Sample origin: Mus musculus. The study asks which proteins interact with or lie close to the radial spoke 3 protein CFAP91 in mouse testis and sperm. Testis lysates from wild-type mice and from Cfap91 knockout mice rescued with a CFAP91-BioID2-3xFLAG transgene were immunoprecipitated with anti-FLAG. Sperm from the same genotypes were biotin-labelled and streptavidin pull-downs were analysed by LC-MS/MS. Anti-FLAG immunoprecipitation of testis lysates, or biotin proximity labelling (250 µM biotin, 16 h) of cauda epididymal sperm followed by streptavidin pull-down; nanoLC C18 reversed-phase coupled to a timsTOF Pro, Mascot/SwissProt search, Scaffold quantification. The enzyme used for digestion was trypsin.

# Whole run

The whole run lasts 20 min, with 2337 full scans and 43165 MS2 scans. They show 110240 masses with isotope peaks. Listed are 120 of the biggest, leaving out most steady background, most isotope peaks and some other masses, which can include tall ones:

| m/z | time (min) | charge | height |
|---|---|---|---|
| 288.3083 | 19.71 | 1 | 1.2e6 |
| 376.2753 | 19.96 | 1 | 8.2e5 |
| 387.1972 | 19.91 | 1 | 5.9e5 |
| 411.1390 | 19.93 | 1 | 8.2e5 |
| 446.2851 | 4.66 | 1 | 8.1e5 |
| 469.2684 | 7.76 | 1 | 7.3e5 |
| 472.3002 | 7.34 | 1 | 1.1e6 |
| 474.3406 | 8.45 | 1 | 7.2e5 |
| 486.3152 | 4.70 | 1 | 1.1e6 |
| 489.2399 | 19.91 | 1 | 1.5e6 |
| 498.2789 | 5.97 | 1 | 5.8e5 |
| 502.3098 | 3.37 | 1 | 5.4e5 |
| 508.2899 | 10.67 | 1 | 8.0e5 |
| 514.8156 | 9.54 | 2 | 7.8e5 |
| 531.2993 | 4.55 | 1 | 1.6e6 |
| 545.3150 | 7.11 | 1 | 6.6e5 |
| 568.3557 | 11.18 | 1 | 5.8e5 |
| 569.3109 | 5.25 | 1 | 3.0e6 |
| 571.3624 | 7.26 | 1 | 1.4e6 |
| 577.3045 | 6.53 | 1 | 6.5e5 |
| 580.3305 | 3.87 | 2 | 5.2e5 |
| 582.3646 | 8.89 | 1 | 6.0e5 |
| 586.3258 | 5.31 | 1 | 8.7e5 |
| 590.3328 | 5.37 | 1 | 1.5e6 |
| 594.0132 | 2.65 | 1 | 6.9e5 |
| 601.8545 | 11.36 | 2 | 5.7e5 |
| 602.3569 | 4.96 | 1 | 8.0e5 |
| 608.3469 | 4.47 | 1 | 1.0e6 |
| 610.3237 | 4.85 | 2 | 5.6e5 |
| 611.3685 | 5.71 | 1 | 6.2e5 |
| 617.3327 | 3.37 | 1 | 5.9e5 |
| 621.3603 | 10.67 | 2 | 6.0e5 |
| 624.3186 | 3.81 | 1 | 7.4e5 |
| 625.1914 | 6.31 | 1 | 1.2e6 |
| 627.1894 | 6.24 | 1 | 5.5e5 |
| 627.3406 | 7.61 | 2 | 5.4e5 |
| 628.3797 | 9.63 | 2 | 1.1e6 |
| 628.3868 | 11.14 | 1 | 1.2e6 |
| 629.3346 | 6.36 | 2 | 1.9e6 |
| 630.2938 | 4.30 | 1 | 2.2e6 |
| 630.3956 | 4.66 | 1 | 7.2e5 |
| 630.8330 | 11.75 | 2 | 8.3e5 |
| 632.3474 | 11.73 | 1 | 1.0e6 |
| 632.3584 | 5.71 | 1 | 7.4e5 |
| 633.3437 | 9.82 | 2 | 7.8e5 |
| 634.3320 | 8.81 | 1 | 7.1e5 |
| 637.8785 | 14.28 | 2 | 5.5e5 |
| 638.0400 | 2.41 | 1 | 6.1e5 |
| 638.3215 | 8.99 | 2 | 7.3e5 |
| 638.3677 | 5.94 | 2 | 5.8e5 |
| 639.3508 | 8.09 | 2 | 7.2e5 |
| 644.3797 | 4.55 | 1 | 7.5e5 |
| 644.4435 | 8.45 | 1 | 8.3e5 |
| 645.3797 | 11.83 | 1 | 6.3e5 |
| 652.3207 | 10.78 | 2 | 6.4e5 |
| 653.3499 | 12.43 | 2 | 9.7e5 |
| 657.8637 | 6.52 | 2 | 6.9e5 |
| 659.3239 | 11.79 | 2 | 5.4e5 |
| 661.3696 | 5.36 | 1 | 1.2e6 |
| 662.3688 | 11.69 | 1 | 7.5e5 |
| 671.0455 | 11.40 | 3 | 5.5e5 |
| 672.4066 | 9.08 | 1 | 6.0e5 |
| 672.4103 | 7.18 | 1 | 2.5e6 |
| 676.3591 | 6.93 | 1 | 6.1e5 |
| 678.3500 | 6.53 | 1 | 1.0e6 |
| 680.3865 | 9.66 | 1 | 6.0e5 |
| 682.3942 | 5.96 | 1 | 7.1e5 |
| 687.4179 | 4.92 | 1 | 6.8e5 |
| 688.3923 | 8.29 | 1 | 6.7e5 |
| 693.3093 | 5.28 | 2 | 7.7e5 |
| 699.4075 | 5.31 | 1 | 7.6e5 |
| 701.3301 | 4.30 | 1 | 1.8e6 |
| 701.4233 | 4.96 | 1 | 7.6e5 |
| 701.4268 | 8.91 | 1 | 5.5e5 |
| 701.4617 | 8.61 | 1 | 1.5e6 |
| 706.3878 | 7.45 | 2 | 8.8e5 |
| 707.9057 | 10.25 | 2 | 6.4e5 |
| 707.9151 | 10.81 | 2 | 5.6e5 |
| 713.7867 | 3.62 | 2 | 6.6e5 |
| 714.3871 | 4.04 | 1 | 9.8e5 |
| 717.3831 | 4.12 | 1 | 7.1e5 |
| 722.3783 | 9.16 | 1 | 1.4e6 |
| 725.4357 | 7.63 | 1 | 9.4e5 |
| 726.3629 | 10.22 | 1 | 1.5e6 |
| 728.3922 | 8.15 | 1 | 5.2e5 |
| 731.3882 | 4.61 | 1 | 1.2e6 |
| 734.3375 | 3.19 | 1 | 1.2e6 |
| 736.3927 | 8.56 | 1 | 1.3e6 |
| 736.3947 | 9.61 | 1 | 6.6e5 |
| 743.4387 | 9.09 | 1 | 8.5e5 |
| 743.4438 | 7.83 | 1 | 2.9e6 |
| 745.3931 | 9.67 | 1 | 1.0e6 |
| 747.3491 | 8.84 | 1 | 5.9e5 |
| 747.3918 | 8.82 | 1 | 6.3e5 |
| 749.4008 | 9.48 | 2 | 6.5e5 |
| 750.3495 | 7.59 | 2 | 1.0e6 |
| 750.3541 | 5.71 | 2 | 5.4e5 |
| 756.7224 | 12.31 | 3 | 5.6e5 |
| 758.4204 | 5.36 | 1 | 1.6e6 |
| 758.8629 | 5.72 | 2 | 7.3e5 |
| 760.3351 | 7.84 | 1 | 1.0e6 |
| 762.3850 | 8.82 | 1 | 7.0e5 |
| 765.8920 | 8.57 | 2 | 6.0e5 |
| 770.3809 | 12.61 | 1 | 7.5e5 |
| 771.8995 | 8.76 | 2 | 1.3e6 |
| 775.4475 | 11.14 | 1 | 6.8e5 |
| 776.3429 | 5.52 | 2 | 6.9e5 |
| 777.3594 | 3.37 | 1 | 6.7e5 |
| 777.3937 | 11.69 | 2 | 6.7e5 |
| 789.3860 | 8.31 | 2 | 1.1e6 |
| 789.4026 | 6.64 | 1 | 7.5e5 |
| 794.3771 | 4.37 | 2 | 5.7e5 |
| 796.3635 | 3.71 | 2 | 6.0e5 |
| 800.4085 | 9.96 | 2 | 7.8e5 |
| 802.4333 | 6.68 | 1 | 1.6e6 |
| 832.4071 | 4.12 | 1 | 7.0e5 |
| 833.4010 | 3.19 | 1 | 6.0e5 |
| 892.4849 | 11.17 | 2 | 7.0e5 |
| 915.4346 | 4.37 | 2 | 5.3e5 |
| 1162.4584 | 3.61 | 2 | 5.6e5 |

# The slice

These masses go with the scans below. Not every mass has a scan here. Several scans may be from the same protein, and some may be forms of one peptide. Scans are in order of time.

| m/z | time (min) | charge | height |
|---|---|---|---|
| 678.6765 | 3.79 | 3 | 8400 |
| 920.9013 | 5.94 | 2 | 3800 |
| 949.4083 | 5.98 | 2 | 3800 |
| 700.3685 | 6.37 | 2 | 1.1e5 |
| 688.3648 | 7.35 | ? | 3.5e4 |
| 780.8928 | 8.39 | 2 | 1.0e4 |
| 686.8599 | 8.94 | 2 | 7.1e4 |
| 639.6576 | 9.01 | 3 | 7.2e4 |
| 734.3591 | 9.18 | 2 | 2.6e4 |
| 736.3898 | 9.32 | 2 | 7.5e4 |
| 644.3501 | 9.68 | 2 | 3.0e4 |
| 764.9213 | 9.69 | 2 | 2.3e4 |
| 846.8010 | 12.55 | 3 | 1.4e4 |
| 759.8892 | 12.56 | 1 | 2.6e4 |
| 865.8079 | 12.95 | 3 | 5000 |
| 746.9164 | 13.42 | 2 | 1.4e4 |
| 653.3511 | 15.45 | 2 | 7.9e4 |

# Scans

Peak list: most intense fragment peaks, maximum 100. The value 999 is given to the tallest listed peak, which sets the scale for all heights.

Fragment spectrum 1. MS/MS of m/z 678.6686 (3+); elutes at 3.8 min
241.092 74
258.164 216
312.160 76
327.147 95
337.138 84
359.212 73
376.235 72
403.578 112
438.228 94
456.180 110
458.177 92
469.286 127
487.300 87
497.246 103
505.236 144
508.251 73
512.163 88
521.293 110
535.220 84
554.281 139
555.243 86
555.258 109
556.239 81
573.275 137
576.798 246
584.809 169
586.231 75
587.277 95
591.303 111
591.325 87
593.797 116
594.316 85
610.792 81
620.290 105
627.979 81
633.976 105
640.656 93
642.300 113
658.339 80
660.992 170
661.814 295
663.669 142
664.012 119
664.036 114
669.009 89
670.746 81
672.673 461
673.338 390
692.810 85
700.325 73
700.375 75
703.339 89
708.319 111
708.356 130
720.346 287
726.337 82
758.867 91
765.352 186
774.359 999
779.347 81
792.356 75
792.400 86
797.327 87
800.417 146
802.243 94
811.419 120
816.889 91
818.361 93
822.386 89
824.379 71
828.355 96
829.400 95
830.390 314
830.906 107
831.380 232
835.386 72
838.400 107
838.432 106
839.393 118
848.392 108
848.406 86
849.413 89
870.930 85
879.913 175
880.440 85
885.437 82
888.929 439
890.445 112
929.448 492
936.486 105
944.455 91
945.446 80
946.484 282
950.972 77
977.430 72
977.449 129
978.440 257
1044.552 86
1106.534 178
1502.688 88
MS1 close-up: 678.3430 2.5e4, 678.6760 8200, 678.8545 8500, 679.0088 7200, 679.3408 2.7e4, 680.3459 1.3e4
Annotated peaks: 469.29 b4-H2O, 591.30 y5, 593.80 b10 2+, 610.79 y10 2+, 672.67 precursor-H2O 3+, 720.35 y6, 765.35 y13-H2O 2+, 774.36 y13 2+, 829.40 y14-H2O 2+, 830.39 b14 2+, 831.38 y7-NH3, 838.40 y14 2+, 848.41 y7, 849.41 y7 isotope, 870.93 b15-H2O 2+, 879.91 b15 2+, 888.93 y15 2+, 929.45 b8, 944.46 b16 2+, 977.45 y8
Sequence: (+57.02)-SLTKPETDKEQESEVEK
Estimated confidence: 0.65
From: Nuclear autoantigenic sperm protein (Nasp, Q99MD9), if the peptide is right

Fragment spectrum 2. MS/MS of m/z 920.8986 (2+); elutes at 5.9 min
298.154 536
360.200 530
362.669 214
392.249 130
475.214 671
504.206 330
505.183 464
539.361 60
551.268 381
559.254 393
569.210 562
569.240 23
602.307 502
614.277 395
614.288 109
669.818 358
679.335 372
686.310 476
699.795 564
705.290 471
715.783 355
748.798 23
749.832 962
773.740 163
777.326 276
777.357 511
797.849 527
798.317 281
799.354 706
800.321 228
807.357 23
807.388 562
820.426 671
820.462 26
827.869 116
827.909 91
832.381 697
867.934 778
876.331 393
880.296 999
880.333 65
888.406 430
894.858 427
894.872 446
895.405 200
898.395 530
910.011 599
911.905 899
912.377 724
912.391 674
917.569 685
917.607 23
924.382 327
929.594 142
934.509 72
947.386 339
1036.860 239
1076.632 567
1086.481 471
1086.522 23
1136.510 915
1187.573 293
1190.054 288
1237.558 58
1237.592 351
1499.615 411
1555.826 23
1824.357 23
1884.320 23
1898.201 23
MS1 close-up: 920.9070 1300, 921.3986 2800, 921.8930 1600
Annotated peaks: 551.27 y4, 669.82 y11 2+, 679.34 y5, 705.29 b7, 749.83 y12 2+, 799.35 y13 2+, 807.39 y6, 827.87 y14 2+, 911.91 precursor-H2O 2+, 912.39 precursor-NH3 2+, 947.39 b9, 1136.51 y9, 1237.56 y10
Sequence: GEGVC(+57.02)TTQNSQQC(+57.02)MLK
Estimated confidence: 0.99
From: Acrosomal protein SP-10 (Acrv1, P50289)

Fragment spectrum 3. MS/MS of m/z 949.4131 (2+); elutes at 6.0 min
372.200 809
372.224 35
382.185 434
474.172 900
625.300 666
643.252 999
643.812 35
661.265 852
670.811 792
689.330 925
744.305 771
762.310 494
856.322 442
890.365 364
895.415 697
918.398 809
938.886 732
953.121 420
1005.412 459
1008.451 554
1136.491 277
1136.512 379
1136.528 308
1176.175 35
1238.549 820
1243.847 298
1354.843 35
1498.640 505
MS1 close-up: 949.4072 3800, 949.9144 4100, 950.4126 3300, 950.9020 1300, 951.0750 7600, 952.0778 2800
Annotated peaks: 643.25 b6-H2O, 661.27 b6, 744.31 b7-H2O, 762.31 b7, 890.37 b8, 1008.45 y8, 1136.51 y9, 1498.64 y12
Sequence: (+57.02)-GEGVC(+57.02)TTQNSQQC(+57.02)MLK
Estimated confidence: 0.35
From: Acrosomal protein SP-10 (Acrv1, P50289), if the peptide is right

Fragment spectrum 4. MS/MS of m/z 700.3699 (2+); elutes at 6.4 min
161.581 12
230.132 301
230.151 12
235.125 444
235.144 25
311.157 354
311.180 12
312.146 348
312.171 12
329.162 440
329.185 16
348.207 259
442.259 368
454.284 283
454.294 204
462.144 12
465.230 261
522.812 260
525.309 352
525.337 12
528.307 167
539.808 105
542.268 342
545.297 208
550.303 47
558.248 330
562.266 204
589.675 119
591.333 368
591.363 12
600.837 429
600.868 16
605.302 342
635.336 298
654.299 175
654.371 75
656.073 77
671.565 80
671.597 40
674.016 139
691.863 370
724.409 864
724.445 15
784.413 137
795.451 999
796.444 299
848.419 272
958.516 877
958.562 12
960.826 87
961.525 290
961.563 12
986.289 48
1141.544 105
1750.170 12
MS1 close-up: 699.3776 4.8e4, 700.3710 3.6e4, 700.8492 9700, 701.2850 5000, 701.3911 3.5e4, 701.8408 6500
Annotated peaks: nothing assigned
Sequence: no reliable match

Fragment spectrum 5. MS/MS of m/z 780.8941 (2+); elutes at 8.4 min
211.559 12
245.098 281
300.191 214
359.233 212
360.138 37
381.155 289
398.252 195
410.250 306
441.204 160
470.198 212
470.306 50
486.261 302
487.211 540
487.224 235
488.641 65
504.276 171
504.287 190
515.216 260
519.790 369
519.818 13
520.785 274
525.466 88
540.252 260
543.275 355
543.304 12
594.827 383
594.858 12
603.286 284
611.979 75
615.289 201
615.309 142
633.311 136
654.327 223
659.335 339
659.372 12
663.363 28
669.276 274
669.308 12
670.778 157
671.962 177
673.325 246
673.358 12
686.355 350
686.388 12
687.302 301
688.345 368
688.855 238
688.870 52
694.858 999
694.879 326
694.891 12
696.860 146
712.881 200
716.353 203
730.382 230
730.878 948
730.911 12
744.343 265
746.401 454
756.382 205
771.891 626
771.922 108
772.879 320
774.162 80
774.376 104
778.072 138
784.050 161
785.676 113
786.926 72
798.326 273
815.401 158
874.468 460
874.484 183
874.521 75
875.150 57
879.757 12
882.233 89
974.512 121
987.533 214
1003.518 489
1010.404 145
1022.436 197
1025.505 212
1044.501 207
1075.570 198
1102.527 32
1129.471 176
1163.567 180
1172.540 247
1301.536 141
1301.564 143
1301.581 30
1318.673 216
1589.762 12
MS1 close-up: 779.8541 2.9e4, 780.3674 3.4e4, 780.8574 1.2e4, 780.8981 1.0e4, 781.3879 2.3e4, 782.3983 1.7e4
Annotated peaks: 470.20 b5-NH3, 486.26 y4-H2O, 487.21 b5, 504.28 y4, 540.25 b6-H2O, 615.29 y5-H2O, 633.31 y5, 659.34 y11 2+, 669.28 b7-H2O, 687.30 b7, 694.86 y12 2+, 730.38 y13 2+, 746.40 y6, 771.89 precursor-H2O 2+, 815.40 b8, 874.48 y7, 1003.52 y8, 1172.54 b11, 1301.58 b12
Sequence: TAAENAEKIEDELK
Estimated confidence: 0.99
From: Leucine-rich repeat flightless-interacting protein 2 (Lrrfip2, Q91WK0)

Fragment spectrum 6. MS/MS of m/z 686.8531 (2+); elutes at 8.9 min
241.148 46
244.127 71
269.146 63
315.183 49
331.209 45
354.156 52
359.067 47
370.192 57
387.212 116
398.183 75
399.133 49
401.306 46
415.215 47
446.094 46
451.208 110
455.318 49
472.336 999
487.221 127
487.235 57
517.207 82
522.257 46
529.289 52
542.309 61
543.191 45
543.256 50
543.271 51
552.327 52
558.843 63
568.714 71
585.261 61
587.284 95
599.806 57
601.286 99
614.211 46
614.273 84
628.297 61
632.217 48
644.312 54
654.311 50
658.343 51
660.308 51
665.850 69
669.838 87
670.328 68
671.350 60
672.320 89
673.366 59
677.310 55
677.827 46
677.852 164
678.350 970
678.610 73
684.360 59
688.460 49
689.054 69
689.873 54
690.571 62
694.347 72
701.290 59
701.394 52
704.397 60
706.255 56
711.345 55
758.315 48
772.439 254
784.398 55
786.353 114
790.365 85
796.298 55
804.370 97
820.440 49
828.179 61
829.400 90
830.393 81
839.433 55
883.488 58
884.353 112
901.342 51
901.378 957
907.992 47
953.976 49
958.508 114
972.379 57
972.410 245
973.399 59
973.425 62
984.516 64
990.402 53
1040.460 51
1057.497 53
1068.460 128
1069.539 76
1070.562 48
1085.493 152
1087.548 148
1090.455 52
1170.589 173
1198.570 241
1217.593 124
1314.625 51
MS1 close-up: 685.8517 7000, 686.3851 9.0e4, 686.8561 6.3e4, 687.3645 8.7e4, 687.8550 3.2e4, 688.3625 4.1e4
Annotated peaks: 543.26 b9 2+, 599.81 b10 2+, 644.31 a5, 654.31 b5-H2O, 672.32 b5, 677.85 precursor-H2O 2+, 678.35 precursor-NH3 2+, 684.36 y6-NH3, 701.39 y6, 772.44 y7, 786.35 b6, 884.35 b7-NH3, 901.38 b7, 958.51 y8, 972.41 b8, 1068.46 b9-NH3, 1069.54 y9-H2O, 1085.49 b9, 1087.55 y9, 1170.59 a10, 1198.57 b10
Sequence: REEWANDALLR
Estimated confidence: 0.99
From: Ecto-ADP-ribosyltransferase 3 (Art3, Q8R2G4)

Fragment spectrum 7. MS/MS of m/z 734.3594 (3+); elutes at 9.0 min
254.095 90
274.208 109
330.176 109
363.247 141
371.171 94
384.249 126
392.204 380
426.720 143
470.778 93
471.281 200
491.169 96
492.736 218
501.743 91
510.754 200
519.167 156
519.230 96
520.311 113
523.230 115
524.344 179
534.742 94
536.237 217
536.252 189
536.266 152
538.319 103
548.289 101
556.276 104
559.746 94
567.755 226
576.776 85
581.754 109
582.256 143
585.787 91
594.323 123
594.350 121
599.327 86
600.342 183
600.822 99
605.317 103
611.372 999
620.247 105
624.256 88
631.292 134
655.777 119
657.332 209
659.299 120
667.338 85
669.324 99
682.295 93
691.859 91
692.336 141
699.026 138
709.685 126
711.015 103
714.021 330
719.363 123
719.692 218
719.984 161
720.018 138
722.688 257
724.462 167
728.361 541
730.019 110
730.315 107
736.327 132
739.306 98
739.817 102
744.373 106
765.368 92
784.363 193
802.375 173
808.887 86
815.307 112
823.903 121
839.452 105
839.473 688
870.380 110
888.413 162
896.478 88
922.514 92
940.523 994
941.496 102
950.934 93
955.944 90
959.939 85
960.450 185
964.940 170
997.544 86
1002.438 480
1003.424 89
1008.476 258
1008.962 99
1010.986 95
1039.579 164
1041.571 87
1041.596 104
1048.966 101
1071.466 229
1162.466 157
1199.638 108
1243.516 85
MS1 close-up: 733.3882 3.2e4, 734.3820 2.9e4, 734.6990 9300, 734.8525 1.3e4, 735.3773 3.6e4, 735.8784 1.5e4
Annotated peaks: 556.28 b5, 581.75 b11 2+, 582.26 b11 2+ isotope, 611.37 y5, 657.33 y11 2+, 691.86 y12-H2O 2+, 692.34 y12-NH3 2+, 728.36 precursor-H2O 3+, 730.32 b14-H2O 2+, 739.31 b14 2+, 744.37 y13 2+, 839.47 y7, 870.38 b9-H2O, 888.41 b9, 922.51 y8-H2O, 940.52 y8, 950.93 y18-H2O 2+, 955.94 b18-NH3 2+, 959.94 y18 2+, 1002.44 b10, 1008.48 y19 2+, 1039.58 y9, 1162.47 b11, 1199.64 y10, 1243.52 b12-H2O
Sequence: (+57.02)-KPTDGASSSNC(+57.02)VTDISHLVR
Estimated confidence: 0.55
Not ruled out: K(+57.02)PTDGASSSNC(+57.02)VTDISHLVR (confidence 0.25)
These differ only in where the modification sits.
From: Nuclear autoantigenic sperm protein (Nasp, Q99MD9)

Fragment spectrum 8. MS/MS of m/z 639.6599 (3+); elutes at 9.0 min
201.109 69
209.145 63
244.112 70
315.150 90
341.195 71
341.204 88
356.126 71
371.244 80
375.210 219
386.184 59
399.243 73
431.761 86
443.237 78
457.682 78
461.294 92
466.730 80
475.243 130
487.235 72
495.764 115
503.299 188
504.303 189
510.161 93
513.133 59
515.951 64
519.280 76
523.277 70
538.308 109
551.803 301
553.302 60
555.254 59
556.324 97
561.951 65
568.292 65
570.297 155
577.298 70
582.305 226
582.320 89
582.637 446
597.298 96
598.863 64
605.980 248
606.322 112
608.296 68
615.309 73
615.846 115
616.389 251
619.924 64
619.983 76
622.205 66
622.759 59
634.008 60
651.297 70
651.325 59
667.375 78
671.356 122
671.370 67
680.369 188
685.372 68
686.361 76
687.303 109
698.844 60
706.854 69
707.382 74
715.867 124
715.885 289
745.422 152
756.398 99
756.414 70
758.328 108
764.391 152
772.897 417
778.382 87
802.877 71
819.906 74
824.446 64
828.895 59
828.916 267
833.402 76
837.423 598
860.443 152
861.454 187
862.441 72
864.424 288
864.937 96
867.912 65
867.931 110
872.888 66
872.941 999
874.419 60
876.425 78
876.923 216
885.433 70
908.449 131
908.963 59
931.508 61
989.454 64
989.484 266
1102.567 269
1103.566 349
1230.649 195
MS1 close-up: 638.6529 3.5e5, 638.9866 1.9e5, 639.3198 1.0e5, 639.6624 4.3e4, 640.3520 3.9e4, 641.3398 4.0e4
Compared with scan 5, the neutral mass is about 356.18 Da heavier. The peaks in common include scan 5's b7. Moved by the same mass, divided by the ion's charge: that scan's y4 to 860.44 (y7 here), y5 to 989.48 (y8 here), y6 to 1102.57 (y9 here), y7 to 1230.65 (y10 here), y11 2+ to 837.42 (y14 2+ here).
Annotated peaks: 503.30 y4, 605.98 y16 3+, 615.85 y10 2+, 616.39 y5, 651.30 b12 2+, 671.36 y11-H2O 2+, 680.37 y11 2+, 687.30 b7, 698.84 b13-H2O 2+, 715.89 y12 2+, 745.42 y6, 764.39 y13-NH3 2+, 772.90 y13 2+, 828.92 y14-NH3 2+, 837.42 y14 2+, 860.44 y7, 864.42 y15-NH3 2+, 872.94 y15 2+, 908.45 y16 2+, 989.48 y8, 1102.57 y9, 1103.57 y9 isotope, 1230.65 y10
Sequence: TAAENAEKIEDELKAER
Estimated confidence: 0.99
From: Leucine-rich repeat flightless-interacting protein 2 (Lrrfip2, Q91WK0)

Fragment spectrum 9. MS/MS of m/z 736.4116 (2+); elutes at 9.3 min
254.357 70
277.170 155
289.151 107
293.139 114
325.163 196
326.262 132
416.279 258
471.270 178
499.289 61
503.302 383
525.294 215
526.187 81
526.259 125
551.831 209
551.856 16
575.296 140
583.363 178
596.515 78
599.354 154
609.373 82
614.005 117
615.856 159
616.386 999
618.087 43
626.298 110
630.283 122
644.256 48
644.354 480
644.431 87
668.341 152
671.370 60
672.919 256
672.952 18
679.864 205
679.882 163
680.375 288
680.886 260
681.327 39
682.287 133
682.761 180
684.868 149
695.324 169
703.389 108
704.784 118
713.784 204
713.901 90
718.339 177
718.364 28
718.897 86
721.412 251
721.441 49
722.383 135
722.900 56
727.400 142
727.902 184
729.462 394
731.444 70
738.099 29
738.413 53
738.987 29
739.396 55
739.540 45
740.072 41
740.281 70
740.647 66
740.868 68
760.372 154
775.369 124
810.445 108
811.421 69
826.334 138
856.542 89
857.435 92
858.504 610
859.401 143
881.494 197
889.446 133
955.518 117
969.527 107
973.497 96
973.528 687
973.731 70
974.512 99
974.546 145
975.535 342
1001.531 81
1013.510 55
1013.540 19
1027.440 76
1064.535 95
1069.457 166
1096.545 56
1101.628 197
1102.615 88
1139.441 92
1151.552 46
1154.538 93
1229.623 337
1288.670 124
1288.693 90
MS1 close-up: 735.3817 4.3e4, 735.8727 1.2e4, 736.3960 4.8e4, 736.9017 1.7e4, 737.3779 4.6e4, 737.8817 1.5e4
Annotated peaks: 499.29 b5, 503.30 y4, 599.35 y5-NH3, 616.39 y5, 644.35 y11 2+, 679.86 y12 2+, 727.40 precursor-H2O 2+, 727.90 precursor-NH3 2+, 729.46 y6, 858.50 y7, 955.52 y8-H2O, 969.53 b9, 973.53 y8, 1101.63 y9
Sequence: LAGEKDELLSQIR
Estimated confidence: 0.99
From: Leucine-rich repeat flightless-interacting protein 2 (Lrrfip2, Q91WK0)

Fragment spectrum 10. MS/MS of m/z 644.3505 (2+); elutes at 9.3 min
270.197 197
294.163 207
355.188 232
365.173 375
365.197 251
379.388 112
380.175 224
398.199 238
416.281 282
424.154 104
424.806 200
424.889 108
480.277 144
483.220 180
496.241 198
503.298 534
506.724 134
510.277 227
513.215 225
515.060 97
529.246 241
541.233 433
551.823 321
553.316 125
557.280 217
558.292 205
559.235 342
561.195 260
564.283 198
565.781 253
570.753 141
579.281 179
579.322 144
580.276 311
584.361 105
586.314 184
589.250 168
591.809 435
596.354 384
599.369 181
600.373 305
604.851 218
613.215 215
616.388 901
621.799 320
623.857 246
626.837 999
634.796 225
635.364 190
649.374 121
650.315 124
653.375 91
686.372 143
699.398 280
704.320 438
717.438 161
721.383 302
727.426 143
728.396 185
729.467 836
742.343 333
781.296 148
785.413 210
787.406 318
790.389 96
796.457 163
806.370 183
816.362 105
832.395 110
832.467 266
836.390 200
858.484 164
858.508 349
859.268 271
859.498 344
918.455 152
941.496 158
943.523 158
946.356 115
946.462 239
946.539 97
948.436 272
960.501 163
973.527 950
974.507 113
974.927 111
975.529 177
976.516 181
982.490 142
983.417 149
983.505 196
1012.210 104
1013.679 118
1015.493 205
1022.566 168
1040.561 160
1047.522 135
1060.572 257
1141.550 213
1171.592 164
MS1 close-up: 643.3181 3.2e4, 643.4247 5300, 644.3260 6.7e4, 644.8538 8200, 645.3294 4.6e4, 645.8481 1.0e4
Relative to scan 9, this peptide measures about 184.12 Da lighter. Recurring here: scan 9's y4, y5, y6, y7 and y8. Moved by the same mass: that scan's b9 to 785.41 (b7 here).
Annotated peaks: 270.20 y2-H2O, 503.30 y4, 541.23 b5-H2O, 559.24 b5, 616.39 y5, 729.47 y6, 785.41 b7, 858.51 y7, 973.53 y8, 982.49 b9-H2O
Sequence: GEKDELLSQIR
Estimated confidence: 0.99
From: Leucine-rich repeat flightless-interacting protein 2 (Lrrfip2, Q91WK0)

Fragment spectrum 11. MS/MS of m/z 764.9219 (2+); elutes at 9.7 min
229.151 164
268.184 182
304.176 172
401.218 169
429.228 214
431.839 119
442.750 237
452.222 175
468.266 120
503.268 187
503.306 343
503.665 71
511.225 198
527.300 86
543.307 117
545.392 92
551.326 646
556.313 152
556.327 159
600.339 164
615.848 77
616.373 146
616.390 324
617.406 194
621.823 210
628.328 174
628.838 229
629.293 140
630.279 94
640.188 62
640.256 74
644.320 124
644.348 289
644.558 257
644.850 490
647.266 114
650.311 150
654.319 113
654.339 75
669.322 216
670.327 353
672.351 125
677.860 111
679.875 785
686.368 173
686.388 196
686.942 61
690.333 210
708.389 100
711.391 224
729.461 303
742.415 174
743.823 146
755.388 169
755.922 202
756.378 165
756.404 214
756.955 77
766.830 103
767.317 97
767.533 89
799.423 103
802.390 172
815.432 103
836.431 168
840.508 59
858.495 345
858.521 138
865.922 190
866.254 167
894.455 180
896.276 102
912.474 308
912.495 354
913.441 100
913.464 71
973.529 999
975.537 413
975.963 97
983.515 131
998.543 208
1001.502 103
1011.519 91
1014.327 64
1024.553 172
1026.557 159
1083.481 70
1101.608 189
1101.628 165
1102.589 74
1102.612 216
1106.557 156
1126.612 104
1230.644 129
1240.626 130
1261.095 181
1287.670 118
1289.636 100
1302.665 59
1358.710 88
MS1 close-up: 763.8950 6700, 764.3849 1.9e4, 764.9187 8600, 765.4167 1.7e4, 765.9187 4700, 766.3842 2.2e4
Against scan 9, the neutral mass is about 57.02 Da heavier. Shared peaks include that scan's y5, y6, y7, y8, y9, y11 2+ and y12 2+. Shifted by that mass: scan 9's b5 to 556.31, b9 to 1026.56.
Annotated peaks: 551.33 y9 2+, 556.31 b5, 615.85 y10 2+, 616.37 y5, 644.35 y11 2+, 654.32 b6-NH3, 677.86 b12 2+, 679.88 y12 2+, 729.46 y6, 755.92 precursor-H2O 2+, 756.40 precursor-NH3 2+, 840.51 y7-H2O, 858.50 y7, 913.46 b8, 973.53 y8, 1026.56 b9, 1101.63 y9, 1287.67 y11, 1358.71 y12
Sequence: (+57.02)-LAGEKDELLSQIR
Estimated confidence: 0.85
From: Leucine-rich repeat flightless-interacting protein 2 (Lrrfip2, Q91WK0)

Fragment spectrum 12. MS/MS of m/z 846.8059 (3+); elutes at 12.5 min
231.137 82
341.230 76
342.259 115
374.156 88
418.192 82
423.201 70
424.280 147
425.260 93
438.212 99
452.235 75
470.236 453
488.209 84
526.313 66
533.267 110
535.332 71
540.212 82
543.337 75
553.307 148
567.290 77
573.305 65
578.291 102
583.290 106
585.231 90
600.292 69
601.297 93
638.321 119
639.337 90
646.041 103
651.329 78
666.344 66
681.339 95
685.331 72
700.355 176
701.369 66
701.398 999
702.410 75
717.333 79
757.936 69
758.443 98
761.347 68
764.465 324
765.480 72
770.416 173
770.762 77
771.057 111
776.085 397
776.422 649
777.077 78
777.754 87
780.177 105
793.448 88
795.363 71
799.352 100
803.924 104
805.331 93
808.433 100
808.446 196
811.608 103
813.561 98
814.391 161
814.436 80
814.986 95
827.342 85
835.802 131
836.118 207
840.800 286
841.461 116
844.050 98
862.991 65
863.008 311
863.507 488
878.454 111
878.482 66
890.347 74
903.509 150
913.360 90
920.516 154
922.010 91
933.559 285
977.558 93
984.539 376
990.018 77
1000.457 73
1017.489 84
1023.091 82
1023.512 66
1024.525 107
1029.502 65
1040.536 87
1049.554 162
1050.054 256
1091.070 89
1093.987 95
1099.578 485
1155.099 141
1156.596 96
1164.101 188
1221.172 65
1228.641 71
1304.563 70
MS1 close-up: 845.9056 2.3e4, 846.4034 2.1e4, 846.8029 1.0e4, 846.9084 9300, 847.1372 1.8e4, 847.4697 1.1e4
Annotated peaks: 553.31 b5-H2O, 700.36 b6, 701.40 y14 2+, 757.94 y15 2+, 758.44 y15 2+ isotope, 764.47 y8, 776.09 y22 3+, 776.42 y22 3+ isotope, 803.92 b14 2+, 814.39 b7, 840.80 precursor-H2O 3+, 863.01 y17 2+, 863.51 y17 2+ isotope, 984.54 y19 2+, 1024.53 b9, 1040.54 y20-NH3 2+, 1091.07 y21-NH3 2+, 1099.58 y21 2+, 1155.10 y22-NH3 2+
Sequence: VLQTEENPLLPDEKPAPGLVPGPK
Estimated confidence: 0.90
From: a variant or close relative of Ecto-ADP-ribosyltransferase 3 (Art3, Q8R2G4)

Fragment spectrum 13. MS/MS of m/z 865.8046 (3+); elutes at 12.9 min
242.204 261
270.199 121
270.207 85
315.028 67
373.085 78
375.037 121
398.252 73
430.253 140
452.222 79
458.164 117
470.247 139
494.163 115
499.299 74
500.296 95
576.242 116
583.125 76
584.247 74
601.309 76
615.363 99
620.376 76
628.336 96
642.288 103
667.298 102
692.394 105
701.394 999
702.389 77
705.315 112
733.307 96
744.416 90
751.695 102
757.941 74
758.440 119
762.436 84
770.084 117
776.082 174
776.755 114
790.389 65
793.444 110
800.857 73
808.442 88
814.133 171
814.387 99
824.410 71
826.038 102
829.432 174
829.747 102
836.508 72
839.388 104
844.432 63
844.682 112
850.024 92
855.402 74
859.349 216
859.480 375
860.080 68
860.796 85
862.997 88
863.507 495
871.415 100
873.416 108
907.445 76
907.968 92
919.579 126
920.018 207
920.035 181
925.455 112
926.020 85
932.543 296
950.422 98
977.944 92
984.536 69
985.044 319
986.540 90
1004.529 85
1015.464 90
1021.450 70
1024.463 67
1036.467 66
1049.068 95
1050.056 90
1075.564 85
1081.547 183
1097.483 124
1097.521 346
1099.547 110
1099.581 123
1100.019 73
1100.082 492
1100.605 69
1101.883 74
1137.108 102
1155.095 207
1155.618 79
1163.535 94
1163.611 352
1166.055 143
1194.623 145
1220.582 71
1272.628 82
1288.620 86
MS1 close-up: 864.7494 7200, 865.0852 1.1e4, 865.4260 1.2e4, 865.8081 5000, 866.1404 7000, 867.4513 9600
Annotated peaks: 628.34 b5, 692.39 y14-H2O 2+, 701.39 y14 2+, 757.94 y15 2+, 758.44 y15 2+ isotope, 776.08 y22 3+, 863.00 y17 2+, 871.42 b7, 907.97 b16-NH3 2+, 920.02 y18 2+, 932.54 y10, 984.54 y19 2+, 1049.07 y20 2+, 1050.06 b19 2+, 1081.55 b9, 1099.58 b20 2+, 1155.10 y22-NH3 2+, 1163.61 y22 2+, 1194.62 b10
Sequence: (+57.02)-VLQTEENPLLPDEKPAPGLVPGPK
Estimated confidence: 0.25
From: a variant or close relative of Ecto-ADP-ribosyltransferase 3 (Art3, Q8R2G4), if the peptide is right

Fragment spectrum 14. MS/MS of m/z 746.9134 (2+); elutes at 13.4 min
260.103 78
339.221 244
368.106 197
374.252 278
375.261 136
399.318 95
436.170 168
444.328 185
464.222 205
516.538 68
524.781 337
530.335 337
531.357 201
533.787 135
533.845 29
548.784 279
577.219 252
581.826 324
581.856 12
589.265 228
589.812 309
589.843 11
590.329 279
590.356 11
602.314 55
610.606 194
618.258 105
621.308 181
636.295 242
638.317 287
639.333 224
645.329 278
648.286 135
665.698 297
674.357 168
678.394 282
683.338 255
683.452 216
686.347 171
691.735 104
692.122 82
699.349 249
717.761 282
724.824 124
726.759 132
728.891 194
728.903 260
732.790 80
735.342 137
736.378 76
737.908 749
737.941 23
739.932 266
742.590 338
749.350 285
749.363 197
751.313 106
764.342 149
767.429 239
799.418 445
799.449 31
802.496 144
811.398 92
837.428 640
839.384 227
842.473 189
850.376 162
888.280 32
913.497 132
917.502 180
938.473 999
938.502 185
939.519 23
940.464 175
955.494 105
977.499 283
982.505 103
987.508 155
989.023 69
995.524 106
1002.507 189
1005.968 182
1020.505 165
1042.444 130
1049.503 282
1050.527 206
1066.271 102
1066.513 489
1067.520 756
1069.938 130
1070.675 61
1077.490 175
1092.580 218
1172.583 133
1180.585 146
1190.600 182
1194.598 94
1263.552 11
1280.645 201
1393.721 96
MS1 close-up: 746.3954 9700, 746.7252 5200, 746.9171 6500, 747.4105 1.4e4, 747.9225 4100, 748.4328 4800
Annotated peaks: 530.34 y6, 737.91 precursor-H2O 2+, 837.43 y8, 938.47 y9, 1002.51 b9-H2O, 1020.51 b9, 1049.50 y10-NH3, 1280.65 y12
Sequence: VLTIQTC(+57.02)FGVAVGK
Estimated confidence: 0.60
From: Ecto-ADP-ribosyltransferase 3 (Art3, Q8R2G4), if the peptide is right

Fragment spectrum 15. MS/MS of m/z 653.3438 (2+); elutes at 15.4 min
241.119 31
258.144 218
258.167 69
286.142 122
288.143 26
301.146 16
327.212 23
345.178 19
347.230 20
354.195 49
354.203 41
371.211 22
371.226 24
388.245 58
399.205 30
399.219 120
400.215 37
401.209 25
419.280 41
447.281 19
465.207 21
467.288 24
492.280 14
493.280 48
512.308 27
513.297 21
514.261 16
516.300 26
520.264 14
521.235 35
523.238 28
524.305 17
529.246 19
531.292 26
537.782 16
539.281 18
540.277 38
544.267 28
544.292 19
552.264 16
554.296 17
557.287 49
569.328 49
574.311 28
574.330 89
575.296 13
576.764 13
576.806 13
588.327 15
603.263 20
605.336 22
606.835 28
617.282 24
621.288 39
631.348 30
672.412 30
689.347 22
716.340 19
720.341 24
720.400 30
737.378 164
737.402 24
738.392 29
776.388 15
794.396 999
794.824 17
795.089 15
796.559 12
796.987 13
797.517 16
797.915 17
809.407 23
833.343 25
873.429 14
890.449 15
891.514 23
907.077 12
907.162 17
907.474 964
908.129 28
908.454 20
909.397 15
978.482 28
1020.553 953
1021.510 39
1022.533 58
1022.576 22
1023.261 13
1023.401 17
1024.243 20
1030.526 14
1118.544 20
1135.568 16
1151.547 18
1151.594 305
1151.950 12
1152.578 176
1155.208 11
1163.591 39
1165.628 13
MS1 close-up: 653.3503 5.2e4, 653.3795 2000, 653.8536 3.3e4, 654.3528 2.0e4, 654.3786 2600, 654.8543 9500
Annotated peaks: 371.21 a3, 399.21 b3, 557.29 y4-NH3, 574.31 y4, 720.34 y5-NH3, 737.38 y5, 794.40 y6, 890.45 y7-NH3, 907.47 y7, 1020.55 y8, 1151.59 y9
Sequence: (+57.02)-PMILGYWNVR
Estimated confidence: 0.85
From: Glutathione S-transferase Mu 1 (Gstm1, P10649)

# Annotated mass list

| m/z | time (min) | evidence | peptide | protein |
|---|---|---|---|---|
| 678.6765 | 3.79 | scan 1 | (+57.02)-SLTKPETDKEQESEVEK (uncertain) | Nasp, if the peptide is right |
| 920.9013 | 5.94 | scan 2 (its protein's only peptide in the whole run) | GEGVC(+57.02)TTQNSQQC(+57.02)MLK | Acrv1 (rests on one peptide) |
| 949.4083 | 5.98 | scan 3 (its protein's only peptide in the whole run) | (+57.02)-GEGVC(+57.02)TTQNSQQC(+57.02)MLK (only a guess) | Acrv1, if the peptide is right (rests on one peptide) |
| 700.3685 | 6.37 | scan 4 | unknown | - |
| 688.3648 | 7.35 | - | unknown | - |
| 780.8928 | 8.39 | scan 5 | TAAENAEKIEDELK | Lrrfip2 |
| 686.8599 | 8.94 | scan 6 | REEWANDALLR | Art3 |
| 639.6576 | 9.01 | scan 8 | TAAENAEKIEDELKAER | Lrrfip2 |
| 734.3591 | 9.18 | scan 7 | (+57.02)-KPTDGASSSNC(+57.02)VTDISHLVR (site uncertain) | Nasp |
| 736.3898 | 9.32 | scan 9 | LAGEKDELLSQIR | Lrrfip2 |
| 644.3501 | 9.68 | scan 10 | GEKDELLSQIR | Lrrfip2 |
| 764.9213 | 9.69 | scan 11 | (+57.02)-LAGEKDELLSQIR | Lrrfip2 |
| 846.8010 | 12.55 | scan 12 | VLQTEENPLLPDEKPAPGLVPGPK | a variant or close relative of Art3 |
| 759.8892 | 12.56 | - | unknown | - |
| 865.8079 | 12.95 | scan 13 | (+57.02)-VLQTEENPLLPDEKPAPGLVPGPK (only a guess) | a variant or close relative of Art3, if the peptide is right |
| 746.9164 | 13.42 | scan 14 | VLTIQTC(+57.02)FGVAVGK (uncertain) | Art3, if the peptide is right |
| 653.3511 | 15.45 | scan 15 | (+57.02)-PMILGYWNVR | Gstm1 |

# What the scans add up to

- Scans 5, 8, 9, 10 and 11: 4 peptides of Leucine-rich repeat flightless-interacting protein 2 (Lrrfip2, Q91WK0). These scans cover residues 267-279 and 357-373 of its 415 residues.
- Scans 6 and 12: 2 peptides of Ecto-ADP-ribosyltransferase 3 (Art3, Q8R2G4) or of its close relatives. Scans 13 and 14 may belong here too.